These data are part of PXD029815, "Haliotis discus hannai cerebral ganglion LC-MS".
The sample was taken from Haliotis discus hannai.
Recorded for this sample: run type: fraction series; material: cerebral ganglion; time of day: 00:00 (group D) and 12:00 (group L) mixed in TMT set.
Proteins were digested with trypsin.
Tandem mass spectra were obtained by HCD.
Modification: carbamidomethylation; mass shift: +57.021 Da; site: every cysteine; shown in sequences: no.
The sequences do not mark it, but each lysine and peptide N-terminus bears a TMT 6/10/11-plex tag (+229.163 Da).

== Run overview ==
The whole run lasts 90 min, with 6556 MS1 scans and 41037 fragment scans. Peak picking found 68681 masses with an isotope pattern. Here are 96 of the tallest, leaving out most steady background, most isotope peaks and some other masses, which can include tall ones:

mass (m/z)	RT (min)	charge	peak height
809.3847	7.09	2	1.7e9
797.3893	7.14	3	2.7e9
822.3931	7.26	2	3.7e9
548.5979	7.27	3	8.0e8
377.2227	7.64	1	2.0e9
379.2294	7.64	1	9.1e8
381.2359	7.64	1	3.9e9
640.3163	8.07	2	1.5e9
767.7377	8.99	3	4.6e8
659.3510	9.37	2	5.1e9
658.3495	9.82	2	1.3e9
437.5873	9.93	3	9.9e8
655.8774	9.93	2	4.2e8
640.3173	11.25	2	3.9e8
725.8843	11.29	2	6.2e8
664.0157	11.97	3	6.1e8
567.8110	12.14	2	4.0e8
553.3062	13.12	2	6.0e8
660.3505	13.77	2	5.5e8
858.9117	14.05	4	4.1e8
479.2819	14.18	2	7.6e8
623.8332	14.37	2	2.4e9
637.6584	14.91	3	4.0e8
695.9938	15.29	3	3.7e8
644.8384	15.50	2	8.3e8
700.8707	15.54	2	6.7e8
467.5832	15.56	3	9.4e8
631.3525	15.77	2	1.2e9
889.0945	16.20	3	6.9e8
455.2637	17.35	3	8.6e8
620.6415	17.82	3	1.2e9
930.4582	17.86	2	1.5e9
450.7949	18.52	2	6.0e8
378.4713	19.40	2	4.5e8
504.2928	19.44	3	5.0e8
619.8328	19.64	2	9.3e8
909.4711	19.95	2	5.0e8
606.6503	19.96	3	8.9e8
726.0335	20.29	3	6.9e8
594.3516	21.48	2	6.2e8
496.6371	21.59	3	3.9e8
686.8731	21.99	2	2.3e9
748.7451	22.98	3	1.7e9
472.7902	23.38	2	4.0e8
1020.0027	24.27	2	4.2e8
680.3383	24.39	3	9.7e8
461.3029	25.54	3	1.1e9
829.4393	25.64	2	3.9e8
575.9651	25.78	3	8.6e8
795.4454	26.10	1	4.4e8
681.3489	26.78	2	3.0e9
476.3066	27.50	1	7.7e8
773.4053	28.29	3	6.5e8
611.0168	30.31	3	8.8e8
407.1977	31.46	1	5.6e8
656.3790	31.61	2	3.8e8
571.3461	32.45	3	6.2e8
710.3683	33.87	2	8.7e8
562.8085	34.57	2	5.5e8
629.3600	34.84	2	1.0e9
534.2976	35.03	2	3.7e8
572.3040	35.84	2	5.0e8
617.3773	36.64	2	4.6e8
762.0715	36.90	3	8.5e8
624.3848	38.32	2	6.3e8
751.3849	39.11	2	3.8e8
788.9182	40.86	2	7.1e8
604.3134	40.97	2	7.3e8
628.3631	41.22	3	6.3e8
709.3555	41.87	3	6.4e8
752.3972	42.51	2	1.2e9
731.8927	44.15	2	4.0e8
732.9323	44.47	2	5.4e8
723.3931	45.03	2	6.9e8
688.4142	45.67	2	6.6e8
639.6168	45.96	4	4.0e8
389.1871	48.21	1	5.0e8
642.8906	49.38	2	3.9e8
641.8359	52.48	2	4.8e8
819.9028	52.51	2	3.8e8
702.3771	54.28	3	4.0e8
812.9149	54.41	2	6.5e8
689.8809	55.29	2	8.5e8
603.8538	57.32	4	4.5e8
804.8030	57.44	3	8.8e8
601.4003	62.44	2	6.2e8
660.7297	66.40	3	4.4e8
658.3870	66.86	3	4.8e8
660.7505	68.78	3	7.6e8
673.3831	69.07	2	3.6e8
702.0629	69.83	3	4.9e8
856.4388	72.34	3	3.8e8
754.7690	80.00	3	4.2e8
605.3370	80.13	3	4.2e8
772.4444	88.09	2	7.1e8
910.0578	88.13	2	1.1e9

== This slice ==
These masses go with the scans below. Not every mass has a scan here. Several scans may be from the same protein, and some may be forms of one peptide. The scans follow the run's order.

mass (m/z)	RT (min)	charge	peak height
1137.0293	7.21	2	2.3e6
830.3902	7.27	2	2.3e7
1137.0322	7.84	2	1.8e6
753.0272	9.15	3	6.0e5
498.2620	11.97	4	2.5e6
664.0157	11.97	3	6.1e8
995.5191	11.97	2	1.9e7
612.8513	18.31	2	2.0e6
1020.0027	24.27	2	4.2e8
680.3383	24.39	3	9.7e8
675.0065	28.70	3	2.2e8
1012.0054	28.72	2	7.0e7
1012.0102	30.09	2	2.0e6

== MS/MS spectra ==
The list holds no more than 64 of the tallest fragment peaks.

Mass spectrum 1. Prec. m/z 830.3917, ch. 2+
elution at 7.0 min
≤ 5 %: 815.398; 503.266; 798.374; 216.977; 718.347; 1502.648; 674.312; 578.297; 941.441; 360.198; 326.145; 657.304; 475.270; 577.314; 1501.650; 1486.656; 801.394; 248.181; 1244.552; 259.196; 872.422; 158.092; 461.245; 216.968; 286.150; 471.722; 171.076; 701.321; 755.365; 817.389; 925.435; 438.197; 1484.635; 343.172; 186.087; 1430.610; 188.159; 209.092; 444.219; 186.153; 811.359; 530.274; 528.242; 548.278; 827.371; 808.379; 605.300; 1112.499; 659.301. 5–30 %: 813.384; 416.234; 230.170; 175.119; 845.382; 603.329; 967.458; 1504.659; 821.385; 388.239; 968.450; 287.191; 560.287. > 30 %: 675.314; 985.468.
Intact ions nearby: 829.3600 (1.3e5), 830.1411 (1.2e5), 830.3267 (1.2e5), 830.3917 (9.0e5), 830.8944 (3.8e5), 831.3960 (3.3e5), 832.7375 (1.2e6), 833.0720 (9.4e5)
Identified fragments: 175.119 y1, 360.198 y3, 461.245 y4, 548.278 y5, 605.300 y6, 718.347 y7, 815.398 y8, 872.422 y9, 985.468 y10, 1244.552 y13, 287.191 b1, 416.234 b2, 503.266 b3, 560.287 b4, 675.314 b5, 845.382 b7, 1112.499 b10, 158.092 y1-NH3, 286.150 y2-NH3, 343.172 y3-NH3, 444.219 y4-NH3, 701.321 y7-NH3, 798.374 y8-NH3, 967.458 y10-H2O, 968.450 y10-NH3, 657.304 b5-H2O, 827.371 b7-H2O, 259.196 a1, 388.239 a2, 475.270 a3, 817.389 a7, 821.385 p-H2O 2+, 171.076 P[Oxidation]G internal, 186.087 GQ internal, 438.197 P[Oxidation]GPP[Oxidation]G internal, 230.170 whole tag
Peptide: GESGDP[Oxidation]GPP[Oxidation]GSTGQR (90%)
Protein: Type I collagen (A0A3G1ZIU1, Haliotis discus)

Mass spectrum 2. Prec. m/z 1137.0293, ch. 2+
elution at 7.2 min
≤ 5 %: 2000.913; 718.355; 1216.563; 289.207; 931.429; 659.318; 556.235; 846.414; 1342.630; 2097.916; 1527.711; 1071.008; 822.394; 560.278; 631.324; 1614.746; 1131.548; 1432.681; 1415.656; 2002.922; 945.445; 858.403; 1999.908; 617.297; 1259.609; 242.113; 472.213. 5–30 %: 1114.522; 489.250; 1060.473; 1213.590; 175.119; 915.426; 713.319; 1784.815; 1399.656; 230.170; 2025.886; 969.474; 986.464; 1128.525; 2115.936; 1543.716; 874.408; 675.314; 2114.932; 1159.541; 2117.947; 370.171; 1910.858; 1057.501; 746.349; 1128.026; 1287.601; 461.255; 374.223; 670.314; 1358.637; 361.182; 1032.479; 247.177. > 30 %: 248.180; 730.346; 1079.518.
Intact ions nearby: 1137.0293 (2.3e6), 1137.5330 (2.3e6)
Identified fragments: 175.119 y1, 361.182 y3, 560.278 y5, 617.297 y6, 730.346 y7, 858.403 y8, 915.426 y9, 986.464 y10, 1057.501 y11, 1114.522 y12, 1213.590 y13, 1342.630 y14, 1399.656 y15, 1527.711 y16, 1614.746 y17, 489.250 b3, 659.318 b5, 746.349 b6, 874.408 b7, 931.429 b8, 1060.473 b9, 1159.541 b10, 1216.563 b11, 1287.601 b12, 1358.637 b13, 1415.656 b14, 1543.716 b15, 1784.815 b18, 472.213 y4-NH3, 713.319 y7-NH3, 1910.858 y21-H2O, 374.223 a2, 461.255 a3, 631.324 a5, 718.355 a6, 846.414 a7, 1032.479 a9, 1131.548 a10, 1259.609 a12, 1128.026 p-H2O 2+, 1128.525 p-NH3 2+, 242.113 QP[Oxidation] internal, 370.171 AGQP[Oxidation] internal, 556.235 P[Oxidation]GAQGE internal, 230.170 whole tag
Peptide: DGSP[Oxidation]GSQGEVGAAGQP[Oxidation]GAQGER (70%)
Protein: Type I collagen (A0A3G1ZIU1, Haliotis discus), if the peptide is right

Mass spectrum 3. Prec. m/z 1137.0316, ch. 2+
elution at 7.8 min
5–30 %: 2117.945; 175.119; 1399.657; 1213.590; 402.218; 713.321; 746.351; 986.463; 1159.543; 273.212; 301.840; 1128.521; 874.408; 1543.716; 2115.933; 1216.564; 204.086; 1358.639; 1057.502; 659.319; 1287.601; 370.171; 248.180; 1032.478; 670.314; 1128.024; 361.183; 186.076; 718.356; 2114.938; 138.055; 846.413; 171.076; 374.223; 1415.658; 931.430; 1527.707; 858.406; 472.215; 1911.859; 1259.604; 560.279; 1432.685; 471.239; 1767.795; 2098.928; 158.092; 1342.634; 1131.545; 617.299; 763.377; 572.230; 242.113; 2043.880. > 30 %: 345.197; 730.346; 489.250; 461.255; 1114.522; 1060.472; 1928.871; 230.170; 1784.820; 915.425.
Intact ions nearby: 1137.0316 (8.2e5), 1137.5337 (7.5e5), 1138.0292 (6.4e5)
Identified fragments: 175.119 y1, 361.183 y3, 560.279 y5, 617.299 y6, 730.346 y7, 858.406 y8, 915.425 y9, 986.463 y10, 1057.502 y11, 1114.522 y12, 1213.590 y13, 1342.634 y14, 1399.657 y15, 1527.707 y16, 1928.871 y21, 345.197 b1, 402.218 b2, 489.250 b3, 659.319 b5, 746.351 b6, 874.408 b7, 931.430 b8, 1060.472 b9, 1159.543 b10, 1216.564 b11, 1287.601 b12, 1358.639 b13, 1415.658 b14, 1543.716 b15, 1784.820 b18, 2098.928 b21, 158.092 y1-NH3, 472.215 y4-NH3, 713.321 y7-NH3, 471.239 b3-H2O, 1767.795 b18-NH3, 374.223 a2, 461.255 a3, 718.356 a6, 846.413 a7, 1032.478 a9, 1131.545 a10, 1259.604 a12, 1128.024 p-H2O 2+, 1128.521 p-NH3 2+, 171.076 P[Oxidation]G internal, 242.113 QP[Oxidation] internal, 370.171 AGQP[Oxidation] internal, 572.230 P[Oxidation]GSQGE internal, 230.170 whole tag
Peptide: DGSP[Oxidation]GSQGEVGAAGQP[Oxidation]GAQGER (75%)
Protein: Type I collagen (A0A3G1ZIU1, Haliotis discus), if the peptide is right

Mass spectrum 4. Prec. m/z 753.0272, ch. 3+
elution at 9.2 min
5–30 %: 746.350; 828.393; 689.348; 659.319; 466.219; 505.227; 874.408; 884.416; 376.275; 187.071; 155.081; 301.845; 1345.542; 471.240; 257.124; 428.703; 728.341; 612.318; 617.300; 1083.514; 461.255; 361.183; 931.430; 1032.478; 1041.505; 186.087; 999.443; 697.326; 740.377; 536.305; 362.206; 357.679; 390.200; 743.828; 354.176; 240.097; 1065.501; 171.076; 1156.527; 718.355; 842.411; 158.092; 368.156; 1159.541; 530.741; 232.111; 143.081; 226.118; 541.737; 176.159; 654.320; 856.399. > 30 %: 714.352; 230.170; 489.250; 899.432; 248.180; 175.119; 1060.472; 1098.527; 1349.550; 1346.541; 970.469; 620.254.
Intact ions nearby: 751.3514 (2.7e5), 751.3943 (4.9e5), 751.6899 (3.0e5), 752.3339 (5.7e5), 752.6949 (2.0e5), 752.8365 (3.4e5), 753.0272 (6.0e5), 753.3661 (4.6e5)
Identified fragments: 175.119 y1, 361.183 y3, 617.300 y6, 714.352 y7, 357.679 y7 2+, 842.411 y8, 899.432 y9, 970.469 y10, 1041.505 y11, 1098.527 y12, 828.393 y18 2+, 489.250 b3, 659.319 b5, 746.350 b6, 874.408 b7, 931.430 b8, 1060.472 b9, 1159.541 b10, 158.092 y1-NH3, 697.326 y7-NH3, 471.240 b3-H2O, 728.341 b6-H2O, 856.399 b7-H2O, 461.255 a3, 718.355 a6, 1032.478 a9, 143.081 AA internal, 155.081 PG internal, 171.076 P[Oxidation]G internal, 186.087 QG internal, 187.071 GE internal, 226.118 QP internal, 257.124 AGQ internal, 354.176 AGQP internal, 230.170 whole tag
Peptide: DGSP[Oxidation]GSQGEVGAAGQPGAQGER (60%); or DGSP[Oxidation]GSQGEVGAAGQPGQAGER (10%)
The peaks leave doubt about the order of one residue pair.
Protein: Type I collagen (A0A3G1ZIU1, Haliotis discus), if the peptide is right

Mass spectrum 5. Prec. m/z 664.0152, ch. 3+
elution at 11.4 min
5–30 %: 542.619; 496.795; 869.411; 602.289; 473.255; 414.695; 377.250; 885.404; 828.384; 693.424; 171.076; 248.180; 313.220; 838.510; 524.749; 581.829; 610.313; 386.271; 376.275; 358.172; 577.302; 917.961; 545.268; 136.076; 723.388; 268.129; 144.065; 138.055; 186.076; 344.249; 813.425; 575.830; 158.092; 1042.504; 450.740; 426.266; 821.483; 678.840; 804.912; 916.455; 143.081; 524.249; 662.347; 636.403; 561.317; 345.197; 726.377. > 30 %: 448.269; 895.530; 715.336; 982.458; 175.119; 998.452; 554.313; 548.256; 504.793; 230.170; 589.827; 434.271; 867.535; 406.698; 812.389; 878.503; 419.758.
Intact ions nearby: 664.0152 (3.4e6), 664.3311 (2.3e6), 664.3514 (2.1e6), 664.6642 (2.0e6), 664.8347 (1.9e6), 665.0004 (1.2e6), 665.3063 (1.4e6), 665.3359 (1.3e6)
Identified fragments: 175.119 y1, 545.268 y5, 602.289 y6, 715.336 y7, 358.172 y7 2+, 812.389 y8, 406.698 y8 2+, 869.411 y9, 982.458 y10, 548.256 y11 2+, 386.271 b1, 838.510 b7, 419.758 b7 2+, 895.530 b8, 448.269 b8 2+, 504.793 b9 2+, 561.317 b10 2+, 589.827 b11 2+, 723.388 b14 2+, 158.092 y1-NH3, 426.266 b2-NH3, 636.403 b4-NH3, 693.424 b5-NH3, 821.483 b7-NH3, 878.503 b8-NH3, 867.535 a8, 143.081 GP[Oxidation]-CO internal, 171.076 GP[Oxidation] internal, 268.129 P[Oxidation]GP internal, 230.170 whole tag
Peptide: RGPLGAGGP[Oxidation]P[Oxidation]GPP[Oxidation]GPSGER (85%)
Protein: Type I collagen (A0A3G1ZIU1, Haliotis discus)

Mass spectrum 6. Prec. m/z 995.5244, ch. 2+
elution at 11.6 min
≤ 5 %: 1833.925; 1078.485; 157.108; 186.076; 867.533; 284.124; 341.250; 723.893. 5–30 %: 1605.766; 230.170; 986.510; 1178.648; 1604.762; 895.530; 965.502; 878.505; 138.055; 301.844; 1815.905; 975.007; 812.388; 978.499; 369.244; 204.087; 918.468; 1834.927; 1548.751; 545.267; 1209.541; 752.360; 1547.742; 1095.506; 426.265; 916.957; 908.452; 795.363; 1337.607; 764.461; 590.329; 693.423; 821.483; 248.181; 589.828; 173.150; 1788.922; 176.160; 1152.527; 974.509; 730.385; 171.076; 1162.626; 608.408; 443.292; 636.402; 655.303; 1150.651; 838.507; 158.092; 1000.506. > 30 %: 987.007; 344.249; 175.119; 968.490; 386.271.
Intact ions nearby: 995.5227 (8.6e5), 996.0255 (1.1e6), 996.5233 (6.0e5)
Same neutral mass as scan 5, at another charge and at about the same time. The peaks in common include that scan's b1, b7, b8, b11 2+, y1, y5 and y8.
Identified fragments: 175.119 y1, 545.267 y5, 812.388 y8, 1095.506 y11, 1152.527 y12, 1209.541 y13, 1337.607 y15, 1547.742 y17, 1604.762 y18, 386.271 b1, 443.292 b2, 838.507 b7, 895.530 b8, 1178.648 b11, 589.828 b11 2+, 1815.905 b18, 157.108 y1-H2O, 158.092 y1-NH3, 795.363 y8-NH3, 1078.485 y11-NH3, 426.265 b2-NH3, 636.402 b4-NH3, 693.423 b5-NH3, 764.461 b6-NH3, 821.483 b7-NH3, 878.505 b8-NH3, 867.533 a8, 1150.651 a11, 986.510 p-H2O 2+, 987.007 p-NH3 2+, 171.076 GP[Oxidation] internal, 284.124 GP[Oxidation]P[Oxidation] internal, 230.170 whole tag, 590.329 b11 2+ isotope, 1548.751 y17 isotope, 1605.766 y18 isotope
Peptide: RGPLGAGGP[Oxidation]P[Oxidation]GPP[Oxidation]GPSGER (70%)
Protein: Type I collagen (A0A3G1ZIU1, Haliotis discus), if the peptide is right

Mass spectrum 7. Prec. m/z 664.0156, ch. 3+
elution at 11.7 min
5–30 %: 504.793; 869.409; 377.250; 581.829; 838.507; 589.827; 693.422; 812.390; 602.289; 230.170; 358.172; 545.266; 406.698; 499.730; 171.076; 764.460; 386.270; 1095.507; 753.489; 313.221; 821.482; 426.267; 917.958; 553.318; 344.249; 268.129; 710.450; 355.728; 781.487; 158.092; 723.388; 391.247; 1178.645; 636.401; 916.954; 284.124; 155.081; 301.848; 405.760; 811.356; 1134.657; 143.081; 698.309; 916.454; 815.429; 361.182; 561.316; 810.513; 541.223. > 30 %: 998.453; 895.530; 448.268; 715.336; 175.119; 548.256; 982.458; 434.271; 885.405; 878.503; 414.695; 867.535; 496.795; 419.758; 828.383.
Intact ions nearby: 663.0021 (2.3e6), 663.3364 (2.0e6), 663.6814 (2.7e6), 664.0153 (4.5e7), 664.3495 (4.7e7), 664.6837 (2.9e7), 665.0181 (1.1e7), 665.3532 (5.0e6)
The same precursor as scan 5 and at about the same time. A modification may sit on another residue here, which would move the fragments between the two sites. Shared peaks include scan 5's b8 2+, b14 2+, y1, y5, y6, y7, y7 2+ and y11 2+.
Identified fragments: 175.119 y1, 361.182 y3, 545.266 y5, 602.289 y6, 715.336 y7, 358.172 y7 2+, 828.383 y8, 414.695 y8 2+, 885.405 y9, 998.453 y10, 499.730 y10 2+, 1095.507 y11, 548.256 y11 2+, 386.270 b1, 710.450 b5, 355.728 b5 2+, 781.487 b6, 391.247 b6 2+, 838.507 b7, 419.758 b7 2+, 895.530 b8, 448.268 b8 2+, 496.795 b9 2+, 553.318 b10 2+, 581.829 b11 2+, 723.388 b14 2+, 815.429 b16 2+, 158.092 y1-NH3, 698.309 y7-NH3, 811.356 y8-NH3, 426.267 b2-NH3, 636.401 b4-NH3, 693.422 b5-NH3, 764.460 b6-NH3, 821.482 b7-NH3, 878.503 b8-NH3, 753.489 a6, 810.513 a7, 867.535 a8, 143.081 P[Oxidation]G-CO internal, 155.081 GP internal, 171.076 P[Oxidation]G internal, 268.129 GPP[Oxidation] internal, 284.124 P[Oxidation]GP[Oxidation] internal, 541.223 P[Oxidation]GPSGE internal, 230.170 whole tag
Peptide: RGPLGAGGPP[Oxidation]GP[Oxidation]P[Oxidation]GPSGER (60%); or RGPLGAGGP[Oxidation]P[Oxidation]GPP[Oxidation]GPSGER (10%)
The peaks do not settle the modification site.
Protein: Type I collagen (A0A3G1ZIU1, Haliotis discus), if the peptide is right

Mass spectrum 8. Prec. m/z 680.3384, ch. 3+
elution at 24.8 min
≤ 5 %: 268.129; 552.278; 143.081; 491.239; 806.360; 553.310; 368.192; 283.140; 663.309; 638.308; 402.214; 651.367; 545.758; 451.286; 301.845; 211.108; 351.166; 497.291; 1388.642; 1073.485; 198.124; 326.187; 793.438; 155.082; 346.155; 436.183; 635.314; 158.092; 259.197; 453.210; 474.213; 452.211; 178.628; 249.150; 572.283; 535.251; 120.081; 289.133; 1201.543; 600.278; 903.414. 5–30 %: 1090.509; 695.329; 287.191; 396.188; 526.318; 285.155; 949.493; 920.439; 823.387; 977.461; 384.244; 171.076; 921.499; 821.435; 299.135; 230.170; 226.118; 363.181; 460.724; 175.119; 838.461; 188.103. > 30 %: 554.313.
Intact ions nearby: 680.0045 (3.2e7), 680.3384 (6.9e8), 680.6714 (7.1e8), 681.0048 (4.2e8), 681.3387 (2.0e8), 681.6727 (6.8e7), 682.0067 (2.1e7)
Identified fragments: 175.119 y1, 363.181 y3, 491.239 y4, 638.308 y5, 695.329 y6, 823.387 y7, 920.439 y8, 460.724 y8 2+, 977.461 y9, 1090.509 y10, 545.758 y10 2+, 1388.642 y13, 287.191 b1, 384.244 b2, 497.291 b3, 554.313 b4, 651.367 b5, 821.435 b7, 949.493 b8, 158.092 y1-NH3, 289.133 y2-NH3, 346.155 y3-NH3, 474.213 y4-NH3, 806.360 y7-NH3, 903.414 y8-NH3, 452.211 y8-NH3 2+, 1073.485 y10-NH3, 1201.543 y11-NH3, 259.197 a1, 526.318 a4, 793.438 a7, 921.499 a8, 143.081 P[Oxidation]G-CO internal, 155.082 GP internal, 171.076 P[Oxidation]G internal, 198.124 PQ-CO internal, 211.108 PP[Oxidation] internal, 226.118 PQ internal, 268.129 PP[Oxidation]G internal, 283.140 GPQ internal, 299.135 P[Oxidation]GQ internal, 396.188 PP[Oxidation]GQ internal, 453.210 P[Oxidation]GPQG internal, 535.251 PP[Oxidation]GPP[Oxidation]G internal, 600.278 P[Oxidation]GPQGF internal, 120.081 F immonium, 230.170 whole tag
Peptide: GPP[Oxidation]GPP[Oxidation]GQP[Oxidation]GPQGFQGMR (75%)
Protein: Type I collagen (A0A3G1ZIU1, Haliotis discus), if the peptide is right

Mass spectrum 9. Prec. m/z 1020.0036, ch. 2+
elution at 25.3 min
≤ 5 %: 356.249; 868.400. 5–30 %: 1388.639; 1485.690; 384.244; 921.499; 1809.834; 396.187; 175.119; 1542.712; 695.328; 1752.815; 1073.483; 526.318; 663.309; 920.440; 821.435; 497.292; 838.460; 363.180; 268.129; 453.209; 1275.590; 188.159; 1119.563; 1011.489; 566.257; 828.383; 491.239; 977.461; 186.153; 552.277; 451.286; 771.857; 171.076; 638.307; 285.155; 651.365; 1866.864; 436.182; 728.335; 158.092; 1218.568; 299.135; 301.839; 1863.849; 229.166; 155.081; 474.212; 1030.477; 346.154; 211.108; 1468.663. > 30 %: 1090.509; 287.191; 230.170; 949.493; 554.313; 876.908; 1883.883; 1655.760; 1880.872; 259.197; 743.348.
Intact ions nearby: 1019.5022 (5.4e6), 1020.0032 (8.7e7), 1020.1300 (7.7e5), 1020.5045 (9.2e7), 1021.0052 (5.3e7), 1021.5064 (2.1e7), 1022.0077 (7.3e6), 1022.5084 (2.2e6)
Identified fragments: 175.119 y1, 363.180 y3, 491.239 y4, 638.307 y5, 695.328 y6, 920.440 y8, 977.461 y9, 1090.509 y10, 1218.568 y11, 1275.590 y12, 1388.639 y13, 1485.690 y14, 743.348 y14 2+, 1542.712 y15, 771.857 y15 2+, 1655.760 y16, 828.383 y16 2+, 1752.815 y17, 876.908 y17 2+, 287.191 b1, 384.244 b2, 497.292 b3, 554.313 b4, 651.365 b5, 821.435 b7, 949.493 b8, 1119.563 b10, 158.092 y1-NH3, 346.154 y3-NH3, 474.212 y4-NH3, 1073.483 y10-NH3, 1468.663 y14-NH3, 868.400 y17-NH3 2+, 259.197 a1, 356.249 a2, 526.318 a4, 921.499 a8, 1011.489 p-NH3 2+, 155.081 GP internal, 171.076 P[Oxidation]G internal, 211.108 PP[Oxidation] internal, 268.129 PP[Oxidation]G internal, 299.135 P[Oxidation]GQ internal, 396.187 PP[Oxidation]GQ internal, 453.209 P[Oxidation]GPQG internal, 566.257 P[Oxidation]GPP[Oxidation]GQ internal, 230.170 whole tag
Peptide: GPP[Oxidation]GPP[Oxidation]GQP[Oxidation]GPQGFQGMR (90%)
Protein: Type I collagen (A0A3G1ZIU1, Haliotis discus)

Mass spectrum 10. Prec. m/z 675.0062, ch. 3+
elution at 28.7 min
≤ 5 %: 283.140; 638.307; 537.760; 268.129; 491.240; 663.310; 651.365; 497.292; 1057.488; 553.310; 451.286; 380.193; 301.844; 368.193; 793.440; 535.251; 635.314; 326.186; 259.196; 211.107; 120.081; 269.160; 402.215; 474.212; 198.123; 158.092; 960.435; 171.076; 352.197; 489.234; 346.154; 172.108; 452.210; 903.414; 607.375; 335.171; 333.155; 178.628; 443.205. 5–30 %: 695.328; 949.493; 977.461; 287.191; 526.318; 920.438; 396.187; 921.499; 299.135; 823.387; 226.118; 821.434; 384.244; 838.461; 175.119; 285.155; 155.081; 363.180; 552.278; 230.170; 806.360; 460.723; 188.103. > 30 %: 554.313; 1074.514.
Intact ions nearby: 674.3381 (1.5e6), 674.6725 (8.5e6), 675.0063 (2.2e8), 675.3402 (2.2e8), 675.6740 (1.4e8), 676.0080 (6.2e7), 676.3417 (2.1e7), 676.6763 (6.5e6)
Compared with scan 9, the neutral mass is about 16.00 Da lighter. Recurring here: that scan's b8, y1, y3, y4, y5, y6, y8 and y9. Moved by the same mass: that scan's y10 to 1074.514.
Identified fragments: 175.119 y1, 363.180 y3, 491.240 y4, 638.307 y5, 695.328 y6, 823.387 y7, 920.438 y8, 460.723 y8 2+, 977.461 y9, 489.234 y9 2+, 1074.514 y10, 537.760 y10 2+, 287.191 b1, 384.244 b2, 497.292 b3, 554.313 b4, 651.365 b5, 821.434 b7, 949.493 b8, 158.092 y1-NH3, 346.154 y3-NH3, 474.212 y4-NH3, 806.360 y7-NH3, 903.414 y8-NH3, 452.210 y8-NH3 2+, 960.435 y9-NH3, 1057.488 y10-NH3, 259.196 a1, 526.318 a4, 793.440 a7, 921.499 a8, 155.081 GP internal, 171.076 P[Oxidation]G internal, 198.123 QP-CO internal, 211.107 PP[Oxidation] internal, 226.118 QP internal, 268.129 PP[Oxidation]G internal, 283.140 GQP internal, 299.135 P[Oxidation]GQ internal, 333.155 QGF internal, 380.193 QPGP internal, 396.187 PP[Oxidation]GQ internal, 535.251 PP[Oxidation]GPP[Oxidation]G internal, 120.081 F immonium, 230.170 whole tag
Peptide: GPP[Oxidation]GPP[Oxidation]GQPGPQGFQGMR (75%)
Protein: Type I collagen (A0A3G1ZIU1, Haliotis discus), if the peptide is right

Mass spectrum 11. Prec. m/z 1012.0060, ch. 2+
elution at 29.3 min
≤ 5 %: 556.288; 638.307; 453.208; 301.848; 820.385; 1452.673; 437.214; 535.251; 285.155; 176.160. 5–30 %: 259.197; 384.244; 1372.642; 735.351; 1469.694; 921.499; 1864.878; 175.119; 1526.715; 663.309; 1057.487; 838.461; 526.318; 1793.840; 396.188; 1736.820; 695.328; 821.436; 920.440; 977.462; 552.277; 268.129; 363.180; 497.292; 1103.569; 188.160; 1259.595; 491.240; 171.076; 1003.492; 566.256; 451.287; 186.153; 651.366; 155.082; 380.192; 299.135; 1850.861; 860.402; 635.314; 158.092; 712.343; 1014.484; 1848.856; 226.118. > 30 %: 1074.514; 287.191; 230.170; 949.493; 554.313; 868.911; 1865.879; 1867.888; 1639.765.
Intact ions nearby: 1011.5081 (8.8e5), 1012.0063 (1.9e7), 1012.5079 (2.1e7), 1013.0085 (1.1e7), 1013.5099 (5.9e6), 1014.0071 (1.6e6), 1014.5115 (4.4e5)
Compared with scan 9, this peptide measures about 16.00 Da lighter. Shared peaks include scan 9's b8, y1, y3, y4, y5, y6, y8 and y9. Shifted by that mass: that scan's b10 to 1103.569, y10 to 1074.514, y12 to 1259.595, y13 to 1372.642, y14 to 1469.694.
Identified fragments: 175.119 y1, 363.180 y3, 491.240 y4, 638.307 y5, 695.328 y6, 920.440 y8, 977.462 y9, 1074.514 y10, 1259.595 y12, 1372.642 y13, 1469.694 y14, 735.351 y14 2+, 1526.715 y15, 1639.765 y16, 820.385 y16 2+, 1736.820 y17, 868.911 y17 2+, 287.191 b1, 384.244 b2, 497.292 b3, 554.313 b4, 651.366 b5, 821.436 b7, 949.493 b8, 1103.569 b10, 158.092 y1-NH3, 1057.487 y10-NH3, 1452.673 y14-NH3, 860.402 y17-NH3 2+, 259.197 a1, 526.318 a4, 921.499 a8, 1003.492 p-NH3 2+, 155.082 GP internal, 171.076 P[Oxidation]G internal, 226.118 QP internal, 268.129 PP[Oxidation]G internal, 299.135 P[Oxidation]GQ internal, 380.192 QPGP internal, 396.188 PP[Oxidation]GQ internal, 437.214 PGPQG internal, 453.208 P[Oxidation]GQPG internal, 535.251 PP[Oxidation]GPP[Oxidation]G internal, 566.256 P[Oxidation]GPP[Oxidation]GQ internal, 230.170 whole tag
Peptide: GPP[Oxidation]GPP[Oxidation]GQPGPQGFQGMR (90%)
Protein: Type I collagen (A0A3G1ZIU1, Haliotis discus)

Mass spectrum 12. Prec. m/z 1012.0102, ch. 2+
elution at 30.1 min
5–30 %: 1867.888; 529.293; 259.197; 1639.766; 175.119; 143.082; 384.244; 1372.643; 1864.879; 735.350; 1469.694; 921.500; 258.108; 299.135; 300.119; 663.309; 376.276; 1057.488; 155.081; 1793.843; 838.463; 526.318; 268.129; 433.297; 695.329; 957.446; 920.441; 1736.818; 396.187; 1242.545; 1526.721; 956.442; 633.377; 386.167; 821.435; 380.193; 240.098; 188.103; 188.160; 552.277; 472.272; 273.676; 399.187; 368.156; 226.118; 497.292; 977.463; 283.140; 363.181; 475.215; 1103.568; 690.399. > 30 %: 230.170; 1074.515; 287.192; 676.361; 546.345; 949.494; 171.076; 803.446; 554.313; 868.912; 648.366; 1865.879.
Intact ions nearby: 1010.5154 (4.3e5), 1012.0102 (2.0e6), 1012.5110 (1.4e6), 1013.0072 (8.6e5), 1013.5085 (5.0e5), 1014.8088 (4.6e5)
Same precursor as scan 11. Shared peaks include that scan's y10, y13, y14, y14 2+, y15, y16, y17 and y17 2+.
Identified fragments: 175.119 y1, 363.181 y3, 695.329 y6, 920.441 y8, 977.463 y9, 1074.515 y10, 1372.643 y13, 1469.694 y14, 735.350 y14 2+, 1526.721 y15, 1639.766 y16, 1736.818 y17, 868.912 y17 2+, 287.192 b1, 384.244 b2, 497.292 b3, 554.313 b4, 821.435 b7, 949.494 b8, 1103.568 b10, 1057.488 y10-NH3, 259.197 a1, 526.318 a4, 921.500 a8, 143.082 P[Oxidation]G-CO internal, 155.081 GP internal, 171.076 P[Oxidation]G internal, 226.118 QP internal, 268.129 PP[Oxidation]G internal, 283.140 GQP internal, 299.135 P[Oxidation]GQ internal, 380.193 QPGP internal, 396.187 PP[Oxidation]GQ internal, 230.170 whole tag
Peptide: GPP[Oxidation]GPP[Oxidation]GQPGPQGFQGMR (75%)
Protein: Type I collagen (A0A3G1ZIU1, Haliotis discus), if the peptide is right

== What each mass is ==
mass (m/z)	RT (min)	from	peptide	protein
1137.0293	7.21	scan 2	DGSP[Oxidation]GSQGEVGAAGQP[Oxidation]GAQGER (uncertain)	Type I collagen (A0A3G1ZIU1), if the peptide is right
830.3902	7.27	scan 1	GESGDP[Oxidation]GPP[Oxidation]GSTGQR	Type I collagen (A0A3G1ZIU1)
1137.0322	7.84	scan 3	DGSP[Oxidation]GSQGEVGAAGQP[Oxidation]GAQGER (uncertain)	Type I collagen (A0A3G1ZIU1), if the peptide is right
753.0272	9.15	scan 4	DGSP[Oxidation]GSQGEVGAAGQPGAQGER (uncertain)	Type I collagen (A0A3G1ZIU1), if the peptide is right
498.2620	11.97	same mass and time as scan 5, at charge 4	RGPLGAGGP[Oxidation]P[Oxidation]GPP[Oxidation]GPSGER	Type I collagen (A0A3G1ZIU1)
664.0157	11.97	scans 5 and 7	RGPLGAGGP[Oxidation]P[Oxidation]GPP[Oxidation]GPSGER	Type I collagen (A0A3G1ZIU1)
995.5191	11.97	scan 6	RGPLGAGGP[Oxidation]P[Oxidation]GPP[Oxidation]GPSGER (uncertain)	Type I collagen (A0A3G1ZIU1), if the peptide is right
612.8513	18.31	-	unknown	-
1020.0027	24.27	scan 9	GPP[Oxidation]GPP[Oxidation]GQP[Oxidation]GPQGFQGMR	Type I collagen (A0A3G1ZIU1)
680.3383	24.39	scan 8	GPP[Oxidation]GPP[Oxidation]GQP[Oxidation]GPQGFQGMR (uncertain)	Type I collagen (A0A3G1ZIU1), if the peptide is right
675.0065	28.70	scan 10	GPP[Oxidation]GPP[Oxidation]GQPGPQGFQGMR (uncertain)	Type I collagen (A0A3G1ZIU1), if the peptide is right
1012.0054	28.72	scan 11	GPP[Oxidation]GPP[Oxidation]GQPGPQGFQGMR	Type I collagen (A0A3G1ZIU1)
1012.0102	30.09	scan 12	GPP[Oxidation]GPP[Oxidation]GQPGPQGFQGMR (uncertain)	Type I collagen (A0A3G1ZIU1), if the peptide is right

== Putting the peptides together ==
- Scans 1, 5, 9 and 11: 3 peptides of Type I collagen (A0A3G1ZIU1, Haliotis discus). These scans cover residues 124-156 and 405-423 of its 1378 residues. Scans 2, 3, 4, 6, 7, 8, 10 and 12 may belong here too.